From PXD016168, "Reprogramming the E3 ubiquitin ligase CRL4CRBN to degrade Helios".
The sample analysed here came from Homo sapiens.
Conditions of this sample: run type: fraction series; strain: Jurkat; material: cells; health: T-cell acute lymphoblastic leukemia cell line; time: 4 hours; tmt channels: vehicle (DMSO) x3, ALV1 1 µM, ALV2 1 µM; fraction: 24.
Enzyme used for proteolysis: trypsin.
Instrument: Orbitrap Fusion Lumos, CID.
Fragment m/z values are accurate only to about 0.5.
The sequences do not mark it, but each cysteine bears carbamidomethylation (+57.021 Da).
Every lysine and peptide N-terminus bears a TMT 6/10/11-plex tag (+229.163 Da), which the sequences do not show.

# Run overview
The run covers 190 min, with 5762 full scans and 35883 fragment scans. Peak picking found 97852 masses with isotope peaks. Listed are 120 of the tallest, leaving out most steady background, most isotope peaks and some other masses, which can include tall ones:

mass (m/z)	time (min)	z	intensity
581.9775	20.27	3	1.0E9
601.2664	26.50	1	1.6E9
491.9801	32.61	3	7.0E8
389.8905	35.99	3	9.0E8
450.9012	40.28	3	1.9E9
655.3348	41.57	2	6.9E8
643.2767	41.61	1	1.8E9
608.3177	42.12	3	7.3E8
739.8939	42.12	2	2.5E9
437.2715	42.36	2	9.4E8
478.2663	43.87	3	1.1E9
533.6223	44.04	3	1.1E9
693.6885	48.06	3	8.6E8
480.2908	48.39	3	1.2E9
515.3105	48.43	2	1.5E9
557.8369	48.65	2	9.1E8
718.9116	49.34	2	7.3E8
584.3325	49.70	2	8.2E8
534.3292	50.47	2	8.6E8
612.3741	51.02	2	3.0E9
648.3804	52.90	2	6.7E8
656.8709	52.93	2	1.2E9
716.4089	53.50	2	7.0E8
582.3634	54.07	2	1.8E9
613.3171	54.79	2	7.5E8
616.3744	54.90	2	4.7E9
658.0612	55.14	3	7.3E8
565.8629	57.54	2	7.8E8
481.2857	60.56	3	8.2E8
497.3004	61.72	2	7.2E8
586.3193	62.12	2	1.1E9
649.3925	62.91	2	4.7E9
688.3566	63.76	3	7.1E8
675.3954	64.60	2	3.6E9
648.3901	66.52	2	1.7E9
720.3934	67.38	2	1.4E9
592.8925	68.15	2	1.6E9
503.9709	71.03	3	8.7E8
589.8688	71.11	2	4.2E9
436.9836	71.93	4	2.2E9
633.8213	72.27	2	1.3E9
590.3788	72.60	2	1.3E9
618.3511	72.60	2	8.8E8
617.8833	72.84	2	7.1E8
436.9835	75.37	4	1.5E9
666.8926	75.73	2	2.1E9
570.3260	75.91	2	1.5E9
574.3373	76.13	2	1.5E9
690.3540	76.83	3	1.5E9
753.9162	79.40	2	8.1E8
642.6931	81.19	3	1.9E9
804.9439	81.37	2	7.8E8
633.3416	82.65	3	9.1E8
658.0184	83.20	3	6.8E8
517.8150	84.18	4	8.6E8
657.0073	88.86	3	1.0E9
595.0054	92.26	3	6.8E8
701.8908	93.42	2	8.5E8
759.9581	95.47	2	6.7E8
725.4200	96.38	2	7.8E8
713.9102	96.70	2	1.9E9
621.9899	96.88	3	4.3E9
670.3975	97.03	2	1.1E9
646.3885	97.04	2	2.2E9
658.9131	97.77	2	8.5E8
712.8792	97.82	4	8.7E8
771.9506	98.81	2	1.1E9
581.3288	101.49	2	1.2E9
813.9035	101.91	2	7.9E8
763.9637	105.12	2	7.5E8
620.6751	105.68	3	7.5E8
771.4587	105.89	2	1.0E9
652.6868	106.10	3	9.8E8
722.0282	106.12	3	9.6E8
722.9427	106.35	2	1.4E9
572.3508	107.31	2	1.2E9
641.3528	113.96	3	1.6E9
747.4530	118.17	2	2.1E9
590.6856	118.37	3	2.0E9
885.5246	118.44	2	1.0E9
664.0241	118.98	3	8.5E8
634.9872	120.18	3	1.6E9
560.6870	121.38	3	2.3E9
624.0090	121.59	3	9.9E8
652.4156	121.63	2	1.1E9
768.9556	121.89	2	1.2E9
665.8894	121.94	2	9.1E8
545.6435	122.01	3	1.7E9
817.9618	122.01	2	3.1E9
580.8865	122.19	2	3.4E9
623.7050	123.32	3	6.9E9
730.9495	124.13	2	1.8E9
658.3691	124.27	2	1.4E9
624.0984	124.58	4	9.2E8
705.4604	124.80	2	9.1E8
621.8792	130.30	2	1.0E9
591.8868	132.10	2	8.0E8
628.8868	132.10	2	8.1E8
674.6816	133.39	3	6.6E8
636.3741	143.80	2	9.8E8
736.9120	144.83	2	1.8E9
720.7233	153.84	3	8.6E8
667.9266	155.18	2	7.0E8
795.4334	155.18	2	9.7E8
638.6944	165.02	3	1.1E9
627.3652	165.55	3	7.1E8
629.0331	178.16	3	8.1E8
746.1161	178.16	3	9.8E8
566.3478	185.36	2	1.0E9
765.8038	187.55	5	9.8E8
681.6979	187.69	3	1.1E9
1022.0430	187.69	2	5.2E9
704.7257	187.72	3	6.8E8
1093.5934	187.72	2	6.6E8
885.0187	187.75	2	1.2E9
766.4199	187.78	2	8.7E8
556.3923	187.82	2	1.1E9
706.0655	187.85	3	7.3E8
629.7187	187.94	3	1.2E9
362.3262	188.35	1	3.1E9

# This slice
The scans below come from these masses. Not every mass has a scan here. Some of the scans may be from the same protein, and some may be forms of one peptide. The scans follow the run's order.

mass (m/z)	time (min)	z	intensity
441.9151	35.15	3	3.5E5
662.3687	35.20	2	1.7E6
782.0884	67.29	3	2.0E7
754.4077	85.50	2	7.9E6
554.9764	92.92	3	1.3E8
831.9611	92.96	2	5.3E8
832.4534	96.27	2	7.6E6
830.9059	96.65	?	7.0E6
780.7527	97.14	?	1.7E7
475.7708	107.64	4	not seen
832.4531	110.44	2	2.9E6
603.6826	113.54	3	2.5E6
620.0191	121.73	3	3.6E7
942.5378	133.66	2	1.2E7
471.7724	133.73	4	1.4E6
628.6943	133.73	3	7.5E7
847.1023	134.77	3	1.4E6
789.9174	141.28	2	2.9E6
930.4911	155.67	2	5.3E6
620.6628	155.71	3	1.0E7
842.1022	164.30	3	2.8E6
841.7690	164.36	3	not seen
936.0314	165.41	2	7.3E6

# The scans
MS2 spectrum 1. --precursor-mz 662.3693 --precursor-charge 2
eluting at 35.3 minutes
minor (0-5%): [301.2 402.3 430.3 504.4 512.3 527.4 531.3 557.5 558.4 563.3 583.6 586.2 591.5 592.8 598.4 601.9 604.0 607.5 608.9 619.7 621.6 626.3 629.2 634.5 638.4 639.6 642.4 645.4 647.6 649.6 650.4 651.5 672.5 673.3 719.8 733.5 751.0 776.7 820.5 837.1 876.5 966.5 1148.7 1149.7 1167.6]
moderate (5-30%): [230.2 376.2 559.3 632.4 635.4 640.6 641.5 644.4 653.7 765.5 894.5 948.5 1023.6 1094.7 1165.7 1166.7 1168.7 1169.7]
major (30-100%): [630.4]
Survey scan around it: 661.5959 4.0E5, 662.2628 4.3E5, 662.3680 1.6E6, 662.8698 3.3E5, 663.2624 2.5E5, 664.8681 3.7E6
Proposed sequence: AEENFQK (prob. 99%)
Protein: Antiviral innate immune response effector IFIT1 (IFIT1, P09914)
Fragment ions: 301.2: b1, 376.2: y1, 430.3: b2, 504.4: y2, 512.3: y6^2, 559.3: b3, 651.5: y3, 653.7: precursor-H2O^2, 673.3: b4, 765.5: y4, 820.5: b5, 894.5: y5, 948.5: b6, 1023.6: y6

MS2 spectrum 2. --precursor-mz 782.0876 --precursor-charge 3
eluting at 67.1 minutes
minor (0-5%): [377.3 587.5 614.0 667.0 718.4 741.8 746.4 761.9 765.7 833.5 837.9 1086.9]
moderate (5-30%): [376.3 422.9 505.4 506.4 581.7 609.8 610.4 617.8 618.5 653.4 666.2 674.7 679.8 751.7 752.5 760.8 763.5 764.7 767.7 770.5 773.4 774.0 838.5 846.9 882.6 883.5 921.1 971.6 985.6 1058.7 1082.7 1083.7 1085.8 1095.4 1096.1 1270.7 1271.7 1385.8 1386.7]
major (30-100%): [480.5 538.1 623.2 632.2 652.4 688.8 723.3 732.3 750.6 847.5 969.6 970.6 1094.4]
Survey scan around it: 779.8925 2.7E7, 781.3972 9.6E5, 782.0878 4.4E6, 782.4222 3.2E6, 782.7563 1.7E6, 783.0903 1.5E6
Proposed sequence: KQEDDSTISTEFEK (prob. 99%)
Protein: Sentrin-specific protease 7 (SENP7, Q9BQF6)
Fragment ions: 376.3: y1, 377.3: y1 13C, 422.9: b3^2, 480.5: b4^2, 505.4: y2, 506.4: y2 13C, 538.1: b5^2, 581.7: b6^2, 587.5: b1, 632.2: b7^2, 652.4: y3, 653.4: y3 13C, 688.8: b8^2, 732.3: b9^2, 763.5: y4-H2O, 846.9: b11^2, 882.6: y5, 883.5: y5 13C, 969.6: y6, 1082.7: y7, 1270.7: y9, 1385.8: y10

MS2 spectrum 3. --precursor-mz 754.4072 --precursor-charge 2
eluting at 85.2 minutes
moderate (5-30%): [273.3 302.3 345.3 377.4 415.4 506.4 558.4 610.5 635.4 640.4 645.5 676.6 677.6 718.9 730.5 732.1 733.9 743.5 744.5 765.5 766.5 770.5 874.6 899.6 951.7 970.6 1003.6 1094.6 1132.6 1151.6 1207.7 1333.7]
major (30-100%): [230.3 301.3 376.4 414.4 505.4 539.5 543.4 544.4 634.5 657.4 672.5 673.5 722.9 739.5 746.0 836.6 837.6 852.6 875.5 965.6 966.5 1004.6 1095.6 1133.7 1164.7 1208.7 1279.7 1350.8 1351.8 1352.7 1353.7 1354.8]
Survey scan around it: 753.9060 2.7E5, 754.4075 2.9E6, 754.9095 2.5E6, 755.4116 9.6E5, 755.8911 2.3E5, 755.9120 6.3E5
Proposed sequence: ALEEAMEQ[Deamidated]K (prob. 99%)
Protein: Myosin-9 (MYH9, P35579)
Fragment ions: 273.3: a1, 301.3: b1, 376.4: y1, 377.4: y1 13C, 414.4: b2, 505.4: y2, 543.4: b3, 634.5: y3, 672.5: b4, 743.5: b5, 765.5: y4, 836.6: y5, 874.6: b6, 965.6: y6, 1003.6: b7, 1094.6: y7, 1132.6: b8, 1207.7: y8

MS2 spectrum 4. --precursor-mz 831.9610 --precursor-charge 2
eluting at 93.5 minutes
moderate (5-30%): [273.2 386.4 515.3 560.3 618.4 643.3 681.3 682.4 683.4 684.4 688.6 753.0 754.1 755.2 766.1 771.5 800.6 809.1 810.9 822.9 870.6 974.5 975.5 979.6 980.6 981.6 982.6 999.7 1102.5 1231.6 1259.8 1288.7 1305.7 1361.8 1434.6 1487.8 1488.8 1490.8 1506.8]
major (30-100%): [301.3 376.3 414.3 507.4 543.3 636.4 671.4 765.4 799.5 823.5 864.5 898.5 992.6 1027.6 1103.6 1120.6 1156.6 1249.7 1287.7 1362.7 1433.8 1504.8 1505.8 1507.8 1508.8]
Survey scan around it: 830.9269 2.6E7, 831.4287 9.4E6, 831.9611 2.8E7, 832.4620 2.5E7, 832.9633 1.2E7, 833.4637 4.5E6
Proposed sequence: ALEQQVEEMK (prob. 99%)
Protein: Myosin-9 (MYH9, P35579)
Fragment ions: 273.2: a1, 301.3: b1, 376.3: y1, 386.4: a2, 414.3: b2, 507.4: y2, 515.3: a3, 543.3: b3, 618.4: y3-H2O, 636.4: y3, 671.4: b4, 682.4: y9^2, 765.4: y4, 771.5: a5, 799.5: b5, 800.6: b5 13C, 822.9: precursor-H2O^2, 864.5: y5, 870.6: a6, 898.5: b6, 974.5: y6-H2O, 975.5: y6-NH3, 992.6: y6, 999.7: a7, 1027.6: b7, 1102.5: y7-H2O, 1120.6: y7, 1156.6: b8, 1231.6: y8-H2O, 1249.7: y8, 1287.7: b9, 1288.7: b9 13C, 1362.7: y9

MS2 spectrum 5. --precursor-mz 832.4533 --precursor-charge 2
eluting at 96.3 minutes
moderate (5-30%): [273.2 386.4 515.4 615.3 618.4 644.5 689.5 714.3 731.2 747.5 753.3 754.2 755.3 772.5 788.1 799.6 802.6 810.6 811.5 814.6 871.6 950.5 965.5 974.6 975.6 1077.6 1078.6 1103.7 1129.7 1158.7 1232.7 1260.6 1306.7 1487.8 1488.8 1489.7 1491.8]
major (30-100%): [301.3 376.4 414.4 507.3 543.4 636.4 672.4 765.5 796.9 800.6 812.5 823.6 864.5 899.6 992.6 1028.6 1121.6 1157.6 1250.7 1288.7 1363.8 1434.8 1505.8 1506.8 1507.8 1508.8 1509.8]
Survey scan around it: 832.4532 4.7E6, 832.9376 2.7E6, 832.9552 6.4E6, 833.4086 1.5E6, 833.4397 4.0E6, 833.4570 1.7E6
Compared with scan 4, this peptide measures about 0.98 Da heavier. Shared peaks include that scan's b2, b3, y1, y2, y3, y4, y5 and y6.
Proposed sequence: ALEQ[Deamidated]QVEEMK (prob. 99%)
Protein: Myosin-9 (MYH9, P35579)
Fragment ions: 273.2: a1, 301.3: b1, 376.4: y1, 386.4: a2, 414.4: b2, 507.3: y2, 515.4: a3, 543.4: b3, 618.4: y3-H2O, 636.4: y3, 644.5: a4, 672.4: b4, 747.5: y4-H2O, 765.5: y4, 772.5: a5, 800.6: b5, 823.6: precursor-H2O^2, 864.5: y5, 899.6: b6, 974.6: y6-H2O, 992.6: y6, 1028.6: b7, 1103.7: y7-H2O, 1121.6: y7, 1129.7: a8, 1157.6: b8, 1158.7: b8 13C, 1232.7: y8-H2O, 1250.7: y8, 1260.6: a9, 1288.7: b9, 1363.8: y9

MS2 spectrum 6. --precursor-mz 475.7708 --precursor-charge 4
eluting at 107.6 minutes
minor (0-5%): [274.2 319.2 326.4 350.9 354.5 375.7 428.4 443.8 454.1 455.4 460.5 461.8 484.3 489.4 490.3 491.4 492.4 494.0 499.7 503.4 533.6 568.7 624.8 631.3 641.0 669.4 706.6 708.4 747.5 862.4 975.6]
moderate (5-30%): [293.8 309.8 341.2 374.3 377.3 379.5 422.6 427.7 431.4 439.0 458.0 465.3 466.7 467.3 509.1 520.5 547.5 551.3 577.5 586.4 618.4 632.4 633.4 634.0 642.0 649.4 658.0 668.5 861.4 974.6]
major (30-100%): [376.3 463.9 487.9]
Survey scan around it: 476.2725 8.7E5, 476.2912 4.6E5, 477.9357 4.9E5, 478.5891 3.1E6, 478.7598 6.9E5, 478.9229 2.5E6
Proposed sequence: VM[Oxidation]AAENIPENPLK (prob. 99%)
Protein: Signal transducer and activator of transcription 1-alpha/beta (STAT1, P42224)
Fragment ions: 293.8: y3^2, 309.8: b4^2, 374.3: b5^2, 376.3: y1, 377.3: y1 13C, 431.4: b6^2, 463.9: y6^2, 487.9: b7^2, 489.4: y2, 520.5: y7^2, 547.5: b3, 577.5: y8^2, 586.4: y3, 618.4: b4, 642.0: y9^2, 658.0: b10^2, 747.5: b5, 861.4: b6, 862.4: b6 13C, 974.6: b7, 975.6: b7 13C

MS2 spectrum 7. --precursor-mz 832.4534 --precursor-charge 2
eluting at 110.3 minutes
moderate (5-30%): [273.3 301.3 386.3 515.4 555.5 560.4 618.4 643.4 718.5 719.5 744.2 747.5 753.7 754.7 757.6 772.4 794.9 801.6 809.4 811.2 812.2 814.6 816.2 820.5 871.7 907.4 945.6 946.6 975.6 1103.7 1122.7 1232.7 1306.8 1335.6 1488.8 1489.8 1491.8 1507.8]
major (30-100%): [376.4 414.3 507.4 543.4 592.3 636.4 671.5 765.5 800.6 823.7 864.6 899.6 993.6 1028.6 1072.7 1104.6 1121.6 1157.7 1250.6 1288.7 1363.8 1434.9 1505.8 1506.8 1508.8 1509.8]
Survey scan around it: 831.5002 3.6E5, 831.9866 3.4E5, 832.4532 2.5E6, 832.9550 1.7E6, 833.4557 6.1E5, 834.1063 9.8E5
Same precursor as scan 5, but 14 min later. A modification may sit on another residue here, which would move the fragments between the two sites. Shared peaks include that scan's y1, y2, y3, y4, y5, y7, y8 and y9.
Proposed sequence: ALEQQ[Deamidated]VEEMK (prob. 99%)
Protein: Myosin-9 (MYH9, P35579)
Fragment ions: 273.3: a1, 301.3: b1, 376.4: y1, 386.3: a2, 414.3: b2, 507.4: y2, 515.4: a3, 543.4: b3, 618.4: y3-H2O, 636.4: y3, 643.4: a4, 671.5: b4, 747.5: y4-H2O, 765.5: y4, 800.6: b5, 801.6: b5 13C, 823.7: precursor-H2O^2, 864.6: y5, 871.7: a6, 899.6: b6, 975.6: y6-H2O, 993.6: y6, 1028.6: b7, 1103.7: y7-H2O, 1121.6: y7, 1122.7: y7 13C, 1157.7: b8, 1232.7: y8-H2O, 1250.6: y8, 1288.7: b9, 1363.8: y9

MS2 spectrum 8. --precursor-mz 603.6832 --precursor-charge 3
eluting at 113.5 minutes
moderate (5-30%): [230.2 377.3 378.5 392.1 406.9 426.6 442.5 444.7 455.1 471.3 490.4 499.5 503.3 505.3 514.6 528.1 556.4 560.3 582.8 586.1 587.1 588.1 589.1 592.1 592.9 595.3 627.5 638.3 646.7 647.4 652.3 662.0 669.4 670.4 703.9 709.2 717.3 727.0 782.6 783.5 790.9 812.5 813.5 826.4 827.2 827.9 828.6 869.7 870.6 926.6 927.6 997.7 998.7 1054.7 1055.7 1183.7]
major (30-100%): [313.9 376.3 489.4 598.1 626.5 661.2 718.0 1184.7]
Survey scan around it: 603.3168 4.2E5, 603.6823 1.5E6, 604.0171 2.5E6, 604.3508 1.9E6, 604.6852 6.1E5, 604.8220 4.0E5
Proposed sequence: YYLLSGAGEHLK (prob. 99%)
Protein: Myosin-9 (MYH9, P35579)
Fragment ions: 313.9: y3^2, 376.3: y1, 377.3: y1 13C, 406.9: y5^2, 442.5: y6^2, 489.4: y2, 490.4: y2 13C, 499.5: b7^2, 505.3: y8-H2O^2, 514.6: y8^2, 528.1: b8^2, 556.4: b2, 598.1: precursor-H2O^3, 626.5: y3, 661.2: b10^2, 669.4: b3, 709.2: y11^2, 717.3: b11^2, 782.6: b4, 812.5: y5, 869.7: b5, 926.6: b6, 997.7: b7, 1054.7: b8, 1183.7: b9

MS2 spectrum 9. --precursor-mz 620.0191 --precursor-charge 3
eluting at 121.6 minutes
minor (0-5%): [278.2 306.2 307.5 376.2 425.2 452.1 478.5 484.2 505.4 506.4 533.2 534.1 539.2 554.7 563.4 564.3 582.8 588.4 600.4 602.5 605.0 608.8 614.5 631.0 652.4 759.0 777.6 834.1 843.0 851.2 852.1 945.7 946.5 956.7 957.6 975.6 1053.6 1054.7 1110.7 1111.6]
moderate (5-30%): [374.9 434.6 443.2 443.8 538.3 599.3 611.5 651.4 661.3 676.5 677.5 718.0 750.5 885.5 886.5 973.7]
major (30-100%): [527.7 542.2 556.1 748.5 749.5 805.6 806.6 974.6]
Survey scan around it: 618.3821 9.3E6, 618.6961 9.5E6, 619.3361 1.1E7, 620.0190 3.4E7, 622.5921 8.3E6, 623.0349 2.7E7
Proposed sequence: LYGLEPAHPLLYSR (prob. 99%)
Protein: Probable fibrosin-1 (FBRS, Q9HAH7)
Fragment ions: 374.9: y6^2, 425.2: y3, 434.6: y7-H2O^2, 527.7: y9^2, 538.3: y4, 556.1: b8^2, 563.4: b3, 564.3: b3 13C, 651.4: y5, 652.4: y5 13C, 676.5: b4, 748.5: y6, 777.6: a5, 805.6: b5, 885.5: y7, 956.7: y8, 957.6: y8 13C, 973.7: b7, 1053.6: y9, 1110.7: b8

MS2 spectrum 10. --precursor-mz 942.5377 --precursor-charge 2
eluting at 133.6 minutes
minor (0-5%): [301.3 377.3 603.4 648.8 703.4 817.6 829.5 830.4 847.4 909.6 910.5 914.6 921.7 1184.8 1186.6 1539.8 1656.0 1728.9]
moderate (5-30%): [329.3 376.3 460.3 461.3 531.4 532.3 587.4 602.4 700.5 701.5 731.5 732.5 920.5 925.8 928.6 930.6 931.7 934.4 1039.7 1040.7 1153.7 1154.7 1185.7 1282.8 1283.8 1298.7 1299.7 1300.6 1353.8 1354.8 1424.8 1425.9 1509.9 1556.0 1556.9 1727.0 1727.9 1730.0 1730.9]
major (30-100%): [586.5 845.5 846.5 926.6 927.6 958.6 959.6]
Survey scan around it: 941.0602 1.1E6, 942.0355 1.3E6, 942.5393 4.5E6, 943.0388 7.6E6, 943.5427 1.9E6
Compared with scan 6, this peptide measures about 15.99 Da lighter. Shared peaks include scan 6's y1 and y3. Moved by the same mass: scan 6's b3 to 531.4, b4 to 602.4, b5 to 731.5, b6 to 845.5, b7 to 958.6.
Proposed sequence: VMAAENIPENPLK (prob. 99%)
Protein: Signal transducer and activator of transcription 1-alpha/beta (STAT1, P42224)
Fragment ions: 301.3: a1, 329.3: b1, 376.3: y1, 377.3: y1 13C, 460.3: b2, 531.4: b3, 586.5: y3, 587.4: y3 13C, 602.4: b4, 603.4: b4 13C, 700.5: y4, 703.4: a5, 731.5: b5, 732.5: b5 13C, 829.5: y5, 845.5: b6, 846.5: b6 13C, 909.6: y6-NH3, 926.6: y6, 930.6: a7, 934.4: precursor-NH3^2, 958.6: b7, 1039.7: y7, 1153.7: y8, 1184.8: b9, 1282.8: y9, 1298.7: b10, 1353.8: y10, 1424.8: y11, 1556.0: y12

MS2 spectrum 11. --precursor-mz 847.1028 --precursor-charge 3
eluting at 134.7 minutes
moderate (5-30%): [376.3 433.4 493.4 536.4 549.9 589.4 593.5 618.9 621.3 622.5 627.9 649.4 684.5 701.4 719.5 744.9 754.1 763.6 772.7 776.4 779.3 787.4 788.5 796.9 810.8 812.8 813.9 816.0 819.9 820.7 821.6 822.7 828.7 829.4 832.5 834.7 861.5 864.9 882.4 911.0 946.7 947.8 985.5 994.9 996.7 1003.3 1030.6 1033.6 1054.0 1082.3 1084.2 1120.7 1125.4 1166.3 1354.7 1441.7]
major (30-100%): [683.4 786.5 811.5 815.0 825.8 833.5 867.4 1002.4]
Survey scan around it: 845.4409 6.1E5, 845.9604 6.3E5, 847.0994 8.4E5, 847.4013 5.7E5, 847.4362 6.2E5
Proposed sequence: TLEQFHLSSM[Oxidation]SSLGGPAAFSAR (prob. 99%)
Protein: Ski oncogene (SKI, P12755)
Fragment ions: 493.4: b6^2, 549.9: b7^2, 593.5: b8^2, 622.5: y6, 683.4: b4-H2O, 684.5: b4-H2O 13C, 701.4: b4 or y7-H2O, 719.5: y7, 744.9: b11-H2O^2, 754.1: b11^2, 776.4: y8, 833.5: y9, 882.4: b14^2, 911.0: b15^2 or y18-H2O^2, 946.7: y10, 947.8: y10 13C, 985.5: b6, 994.9: b17^2, 1030.6: b18^2, 1033.6: y11, 1120.7: y12, 1354.7: y14, 1441.7: y15

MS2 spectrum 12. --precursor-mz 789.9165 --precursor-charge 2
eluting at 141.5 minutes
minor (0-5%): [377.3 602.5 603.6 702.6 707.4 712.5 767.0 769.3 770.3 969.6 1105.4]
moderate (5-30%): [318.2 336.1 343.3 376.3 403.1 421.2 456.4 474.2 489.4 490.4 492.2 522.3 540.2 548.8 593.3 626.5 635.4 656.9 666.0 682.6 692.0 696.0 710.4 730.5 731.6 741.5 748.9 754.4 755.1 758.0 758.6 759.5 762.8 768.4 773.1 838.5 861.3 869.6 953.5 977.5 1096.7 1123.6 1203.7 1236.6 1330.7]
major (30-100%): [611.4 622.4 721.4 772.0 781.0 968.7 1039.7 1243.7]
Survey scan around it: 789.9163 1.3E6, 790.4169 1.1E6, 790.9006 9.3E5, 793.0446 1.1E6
Proposed sequence: IIGLDQVAGM[Oxidation]SET (prob. 99%)
Protein: Myosin-9 (MYH9, P35579)
Fragment ions: 318.2: y3-H2O, 336.1: y3, 343.3: b1, 456.4: b2, 522.3: y5-H2O, 540.2: y5, 593.3: y6-H2O, 611.4: y6, 626.5: b4, 710.4: y7, 741.5: b5, 781.0: precursor-H2O^2, 838.5: y8, 869.6: b6, 953.5: y9, 968.7: b7, 969.6: b7 13C, 1039.7: b8, 1096.7: b9, 1123.6: y11, 1236.6: y12, 1243.7: b10, 1330.7: b11

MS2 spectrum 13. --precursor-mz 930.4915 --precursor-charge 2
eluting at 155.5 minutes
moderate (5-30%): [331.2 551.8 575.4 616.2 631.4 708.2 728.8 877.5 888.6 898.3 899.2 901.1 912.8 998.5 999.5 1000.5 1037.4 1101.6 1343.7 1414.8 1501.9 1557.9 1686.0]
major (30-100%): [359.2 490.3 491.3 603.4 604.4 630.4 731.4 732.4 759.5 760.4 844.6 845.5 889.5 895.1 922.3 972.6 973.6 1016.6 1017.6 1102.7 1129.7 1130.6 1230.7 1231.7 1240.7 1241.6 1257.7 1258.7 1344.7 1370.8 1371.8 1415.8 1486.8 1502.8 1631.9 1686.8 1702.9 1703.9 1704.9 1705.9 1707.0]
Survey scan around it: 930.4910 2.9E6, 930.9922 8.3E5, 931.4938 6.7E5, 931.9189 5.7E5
Proposed sequence: EMIQLQEELAAAER (prob. 99%)
Protein: Myosin-9 (MYH9, P35579)
Fragment ions: 331.2: a1, 359.2: b1, 490.3: b2, 491.3: b2 13C, 575.4: a3, 603.4: b3, 630.4: y6, 731.4: b4, 732.4: b4 13C, 759.5: y7, 844.6: b5, 888.6: y8, 972.6: b6, 998.5: y9-H2O, 999.5: y9-NH3, 1000.5: y9-NH3 13C, 1016.6: y9, 1101.6: b7, 1129.7: y10, 1230.7: b8, 1257.7: y11, 1343.7: b9, 1370.8: y12, 1414.8: b10, 1501.9: y13, 1686.0: b13

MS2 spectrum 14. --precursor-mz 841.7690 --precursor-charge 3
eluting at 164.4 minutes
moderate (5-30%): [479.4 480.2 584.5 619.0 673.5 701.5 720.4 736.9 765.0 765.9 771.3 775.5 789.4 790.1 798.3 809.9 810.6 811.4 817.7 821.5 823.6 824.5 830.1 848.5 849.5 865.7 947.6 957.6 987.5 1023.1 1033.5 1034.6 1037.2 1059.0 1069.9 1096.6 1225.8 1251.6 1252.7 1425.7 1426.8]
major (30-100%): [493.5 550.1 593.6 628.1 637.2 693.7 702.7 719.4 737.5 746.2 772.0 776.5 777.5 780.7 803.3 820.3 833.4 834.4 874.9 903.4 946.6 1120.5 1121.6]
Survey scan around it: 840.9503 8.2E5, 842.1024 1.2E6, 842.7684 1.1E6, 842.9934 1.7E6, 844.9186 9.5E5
Relative to scan 11, the neutral mass is about 16.00 Da lighter. The peaks in common include that scan's b7^2, b8^2, y7, y8, y9, y10, y11 and y12. Moved by the same mass, divided by the ion's charge: scan 11's b11^2 to 746.2, b14^2 to 874.9, y15 to 1425.7.
Proposed sequence: TLEQFHLSSMSSLGGPAAFSAR (prob. 99%)
Protein: Ski oncogene (SKI, P12755)
Fragment ions: 480.2: y4, 493.5: b6^2, 550.1: b7^2, 593.6: b8^2, 637.2: b9^2, 701.5: b4, 702.7: b10^2, 719.4: y7, 720.4: y7 13C, 736.9: b11-H2O^2, 746.2: b11^2, 776.5: y8, 777.5: y8 13C, 789.4: b12^2, 833.4: y9, 834.4: y9 13C, 848.5: b5, 849.5: b5 13C, 865.7: b14-H2O^2, 874.9: b14^2, 946.6: y10, 947.6: y10 13C, 957.6: a6, 987.5: b17^2, 1033.5: y11, 1034.6: y11 13C, 1120.5: y12, 1121.6: y12 13C, 1251.6: y13, 1252.7: y13 13C, 1425.7: y15

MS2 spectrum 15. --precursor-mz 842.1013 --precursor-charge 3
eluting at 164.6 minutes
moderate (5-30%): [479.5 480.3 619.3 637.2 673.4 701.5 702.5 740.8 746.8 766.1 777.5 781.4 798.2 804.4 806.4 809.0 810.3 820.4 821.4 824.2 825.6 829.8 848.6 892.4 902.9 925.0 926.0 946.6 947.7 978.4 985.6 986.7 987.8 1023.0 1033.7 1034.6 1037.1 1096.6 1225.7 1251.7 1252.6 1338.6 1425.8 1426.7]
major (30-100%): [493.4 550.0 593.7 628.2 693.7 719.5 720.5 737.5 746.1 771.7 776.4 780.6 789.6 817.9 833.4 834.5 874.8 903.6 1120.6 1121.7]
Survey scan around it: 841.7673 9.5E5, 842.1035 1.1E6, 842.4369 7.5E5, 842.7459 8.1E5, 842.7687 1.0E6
Proposed sequence: TLEQFHLSSMSSLGGPAAFSAR isolated at M+1 (prob. 99%)
Protein: Ski oncogene (SKI, P12755)
Fragment ions: 493.4: b6^2, 550.0: b7^2, 593.7: b8^2, 637.2: b9^2, 673.4: a4, 701.5: b4, 702.5: b10^2 or y7-NH3, 719.5: y7, 746.1: b11^2, 776.4: y8, 777.5: y8 13C, 789.6: b12^2, 833.4: y9, 834.5: y9 13C, 848.6: b5, 874.8: b14^2, 902.9: b15^2 or y18-H2O^2, 946.6: y10, 947.7: y10 13C, 985.6: b6, 1023.0: b18^2, 1033.7: y11, 1034.6: y11 13C, 1120.6: y12, 1251.7: y13, 1252.6: y13 13C, 1338.6: y14, 1425.8: y15

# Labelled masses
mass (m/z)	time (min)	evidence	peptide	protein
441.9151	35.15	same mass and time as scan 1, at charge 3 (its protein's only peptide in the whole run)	AEENFQK	IFIT1 (rests on one peptide)
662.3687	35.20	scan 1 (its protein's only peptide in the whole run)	AEENFQK	IFIT1 (rests on one peptide)
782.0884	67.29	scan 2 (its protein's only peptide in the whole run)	KQEDDSTISTEFEK	SENP7 (rests on one peptide)
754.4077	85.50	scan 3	ALEEAMEQ[Deamidated]K	MYH9
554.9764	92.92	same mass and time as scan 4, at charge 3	ALEQQVEEMK	MYH9
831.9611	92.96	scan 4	ALEQQVEEMK	MYH9
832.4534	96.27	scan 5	ALEQ[Deamidated]QVEEMK	MYH9
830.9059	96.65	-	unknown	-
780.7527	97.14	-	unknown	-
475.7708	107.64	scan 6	VM[Oxidation]AAENIPENPLK	STAT1
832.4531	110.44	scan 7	ALEQQ[Deamidated]VEEMK	MYH9
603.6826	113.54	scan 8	YYLLSGAGEHLK	MYH9
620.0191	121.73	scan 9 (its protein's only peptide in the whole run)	LYGLEPAHPLLYSR	FBRS (rests on one peptide)
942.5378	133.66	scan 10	VMAAENIPENPLK	STAT1
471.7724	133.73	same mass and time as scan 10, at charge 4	VMAAENIPENPLK	STAT1
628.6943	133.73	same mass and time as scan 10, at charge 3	VMAAENIPENPLK	STAT1
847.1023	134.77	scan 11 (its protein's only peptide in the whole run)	TLEQFHLSSM[Oxidation]SSLGGPAAFSAR	SKI (rests on one peptide)
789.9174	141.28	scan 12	IIGLDQVAGM[Oxidation]SET	MYH9
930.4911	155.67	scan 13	EMIQLQEELAAAER	MYH9
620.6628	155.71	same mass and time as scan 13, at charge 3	EMIQLQEELAAAER	MYH9
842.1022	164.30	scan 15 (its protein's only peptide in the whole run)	TLEQFHLSSMSSLGGPAAFSAR isolated at M+1	SKI (rests on one peptide)
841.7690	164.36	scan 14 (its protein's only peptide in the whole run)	TLEQFHLSSMSSLGGPAAFSAR	SKI (rests on one peptide)
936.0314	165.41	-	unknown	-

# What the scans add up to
- Scans 3, 4, 5, 7, 8, 12 and 13: 5 peptides of Myosin-9 (MYH9, P35579). These scans cover residues 278-289, 618-630, 1484-1492, 1529-1538 and 1681-1694 of its 1960 residues.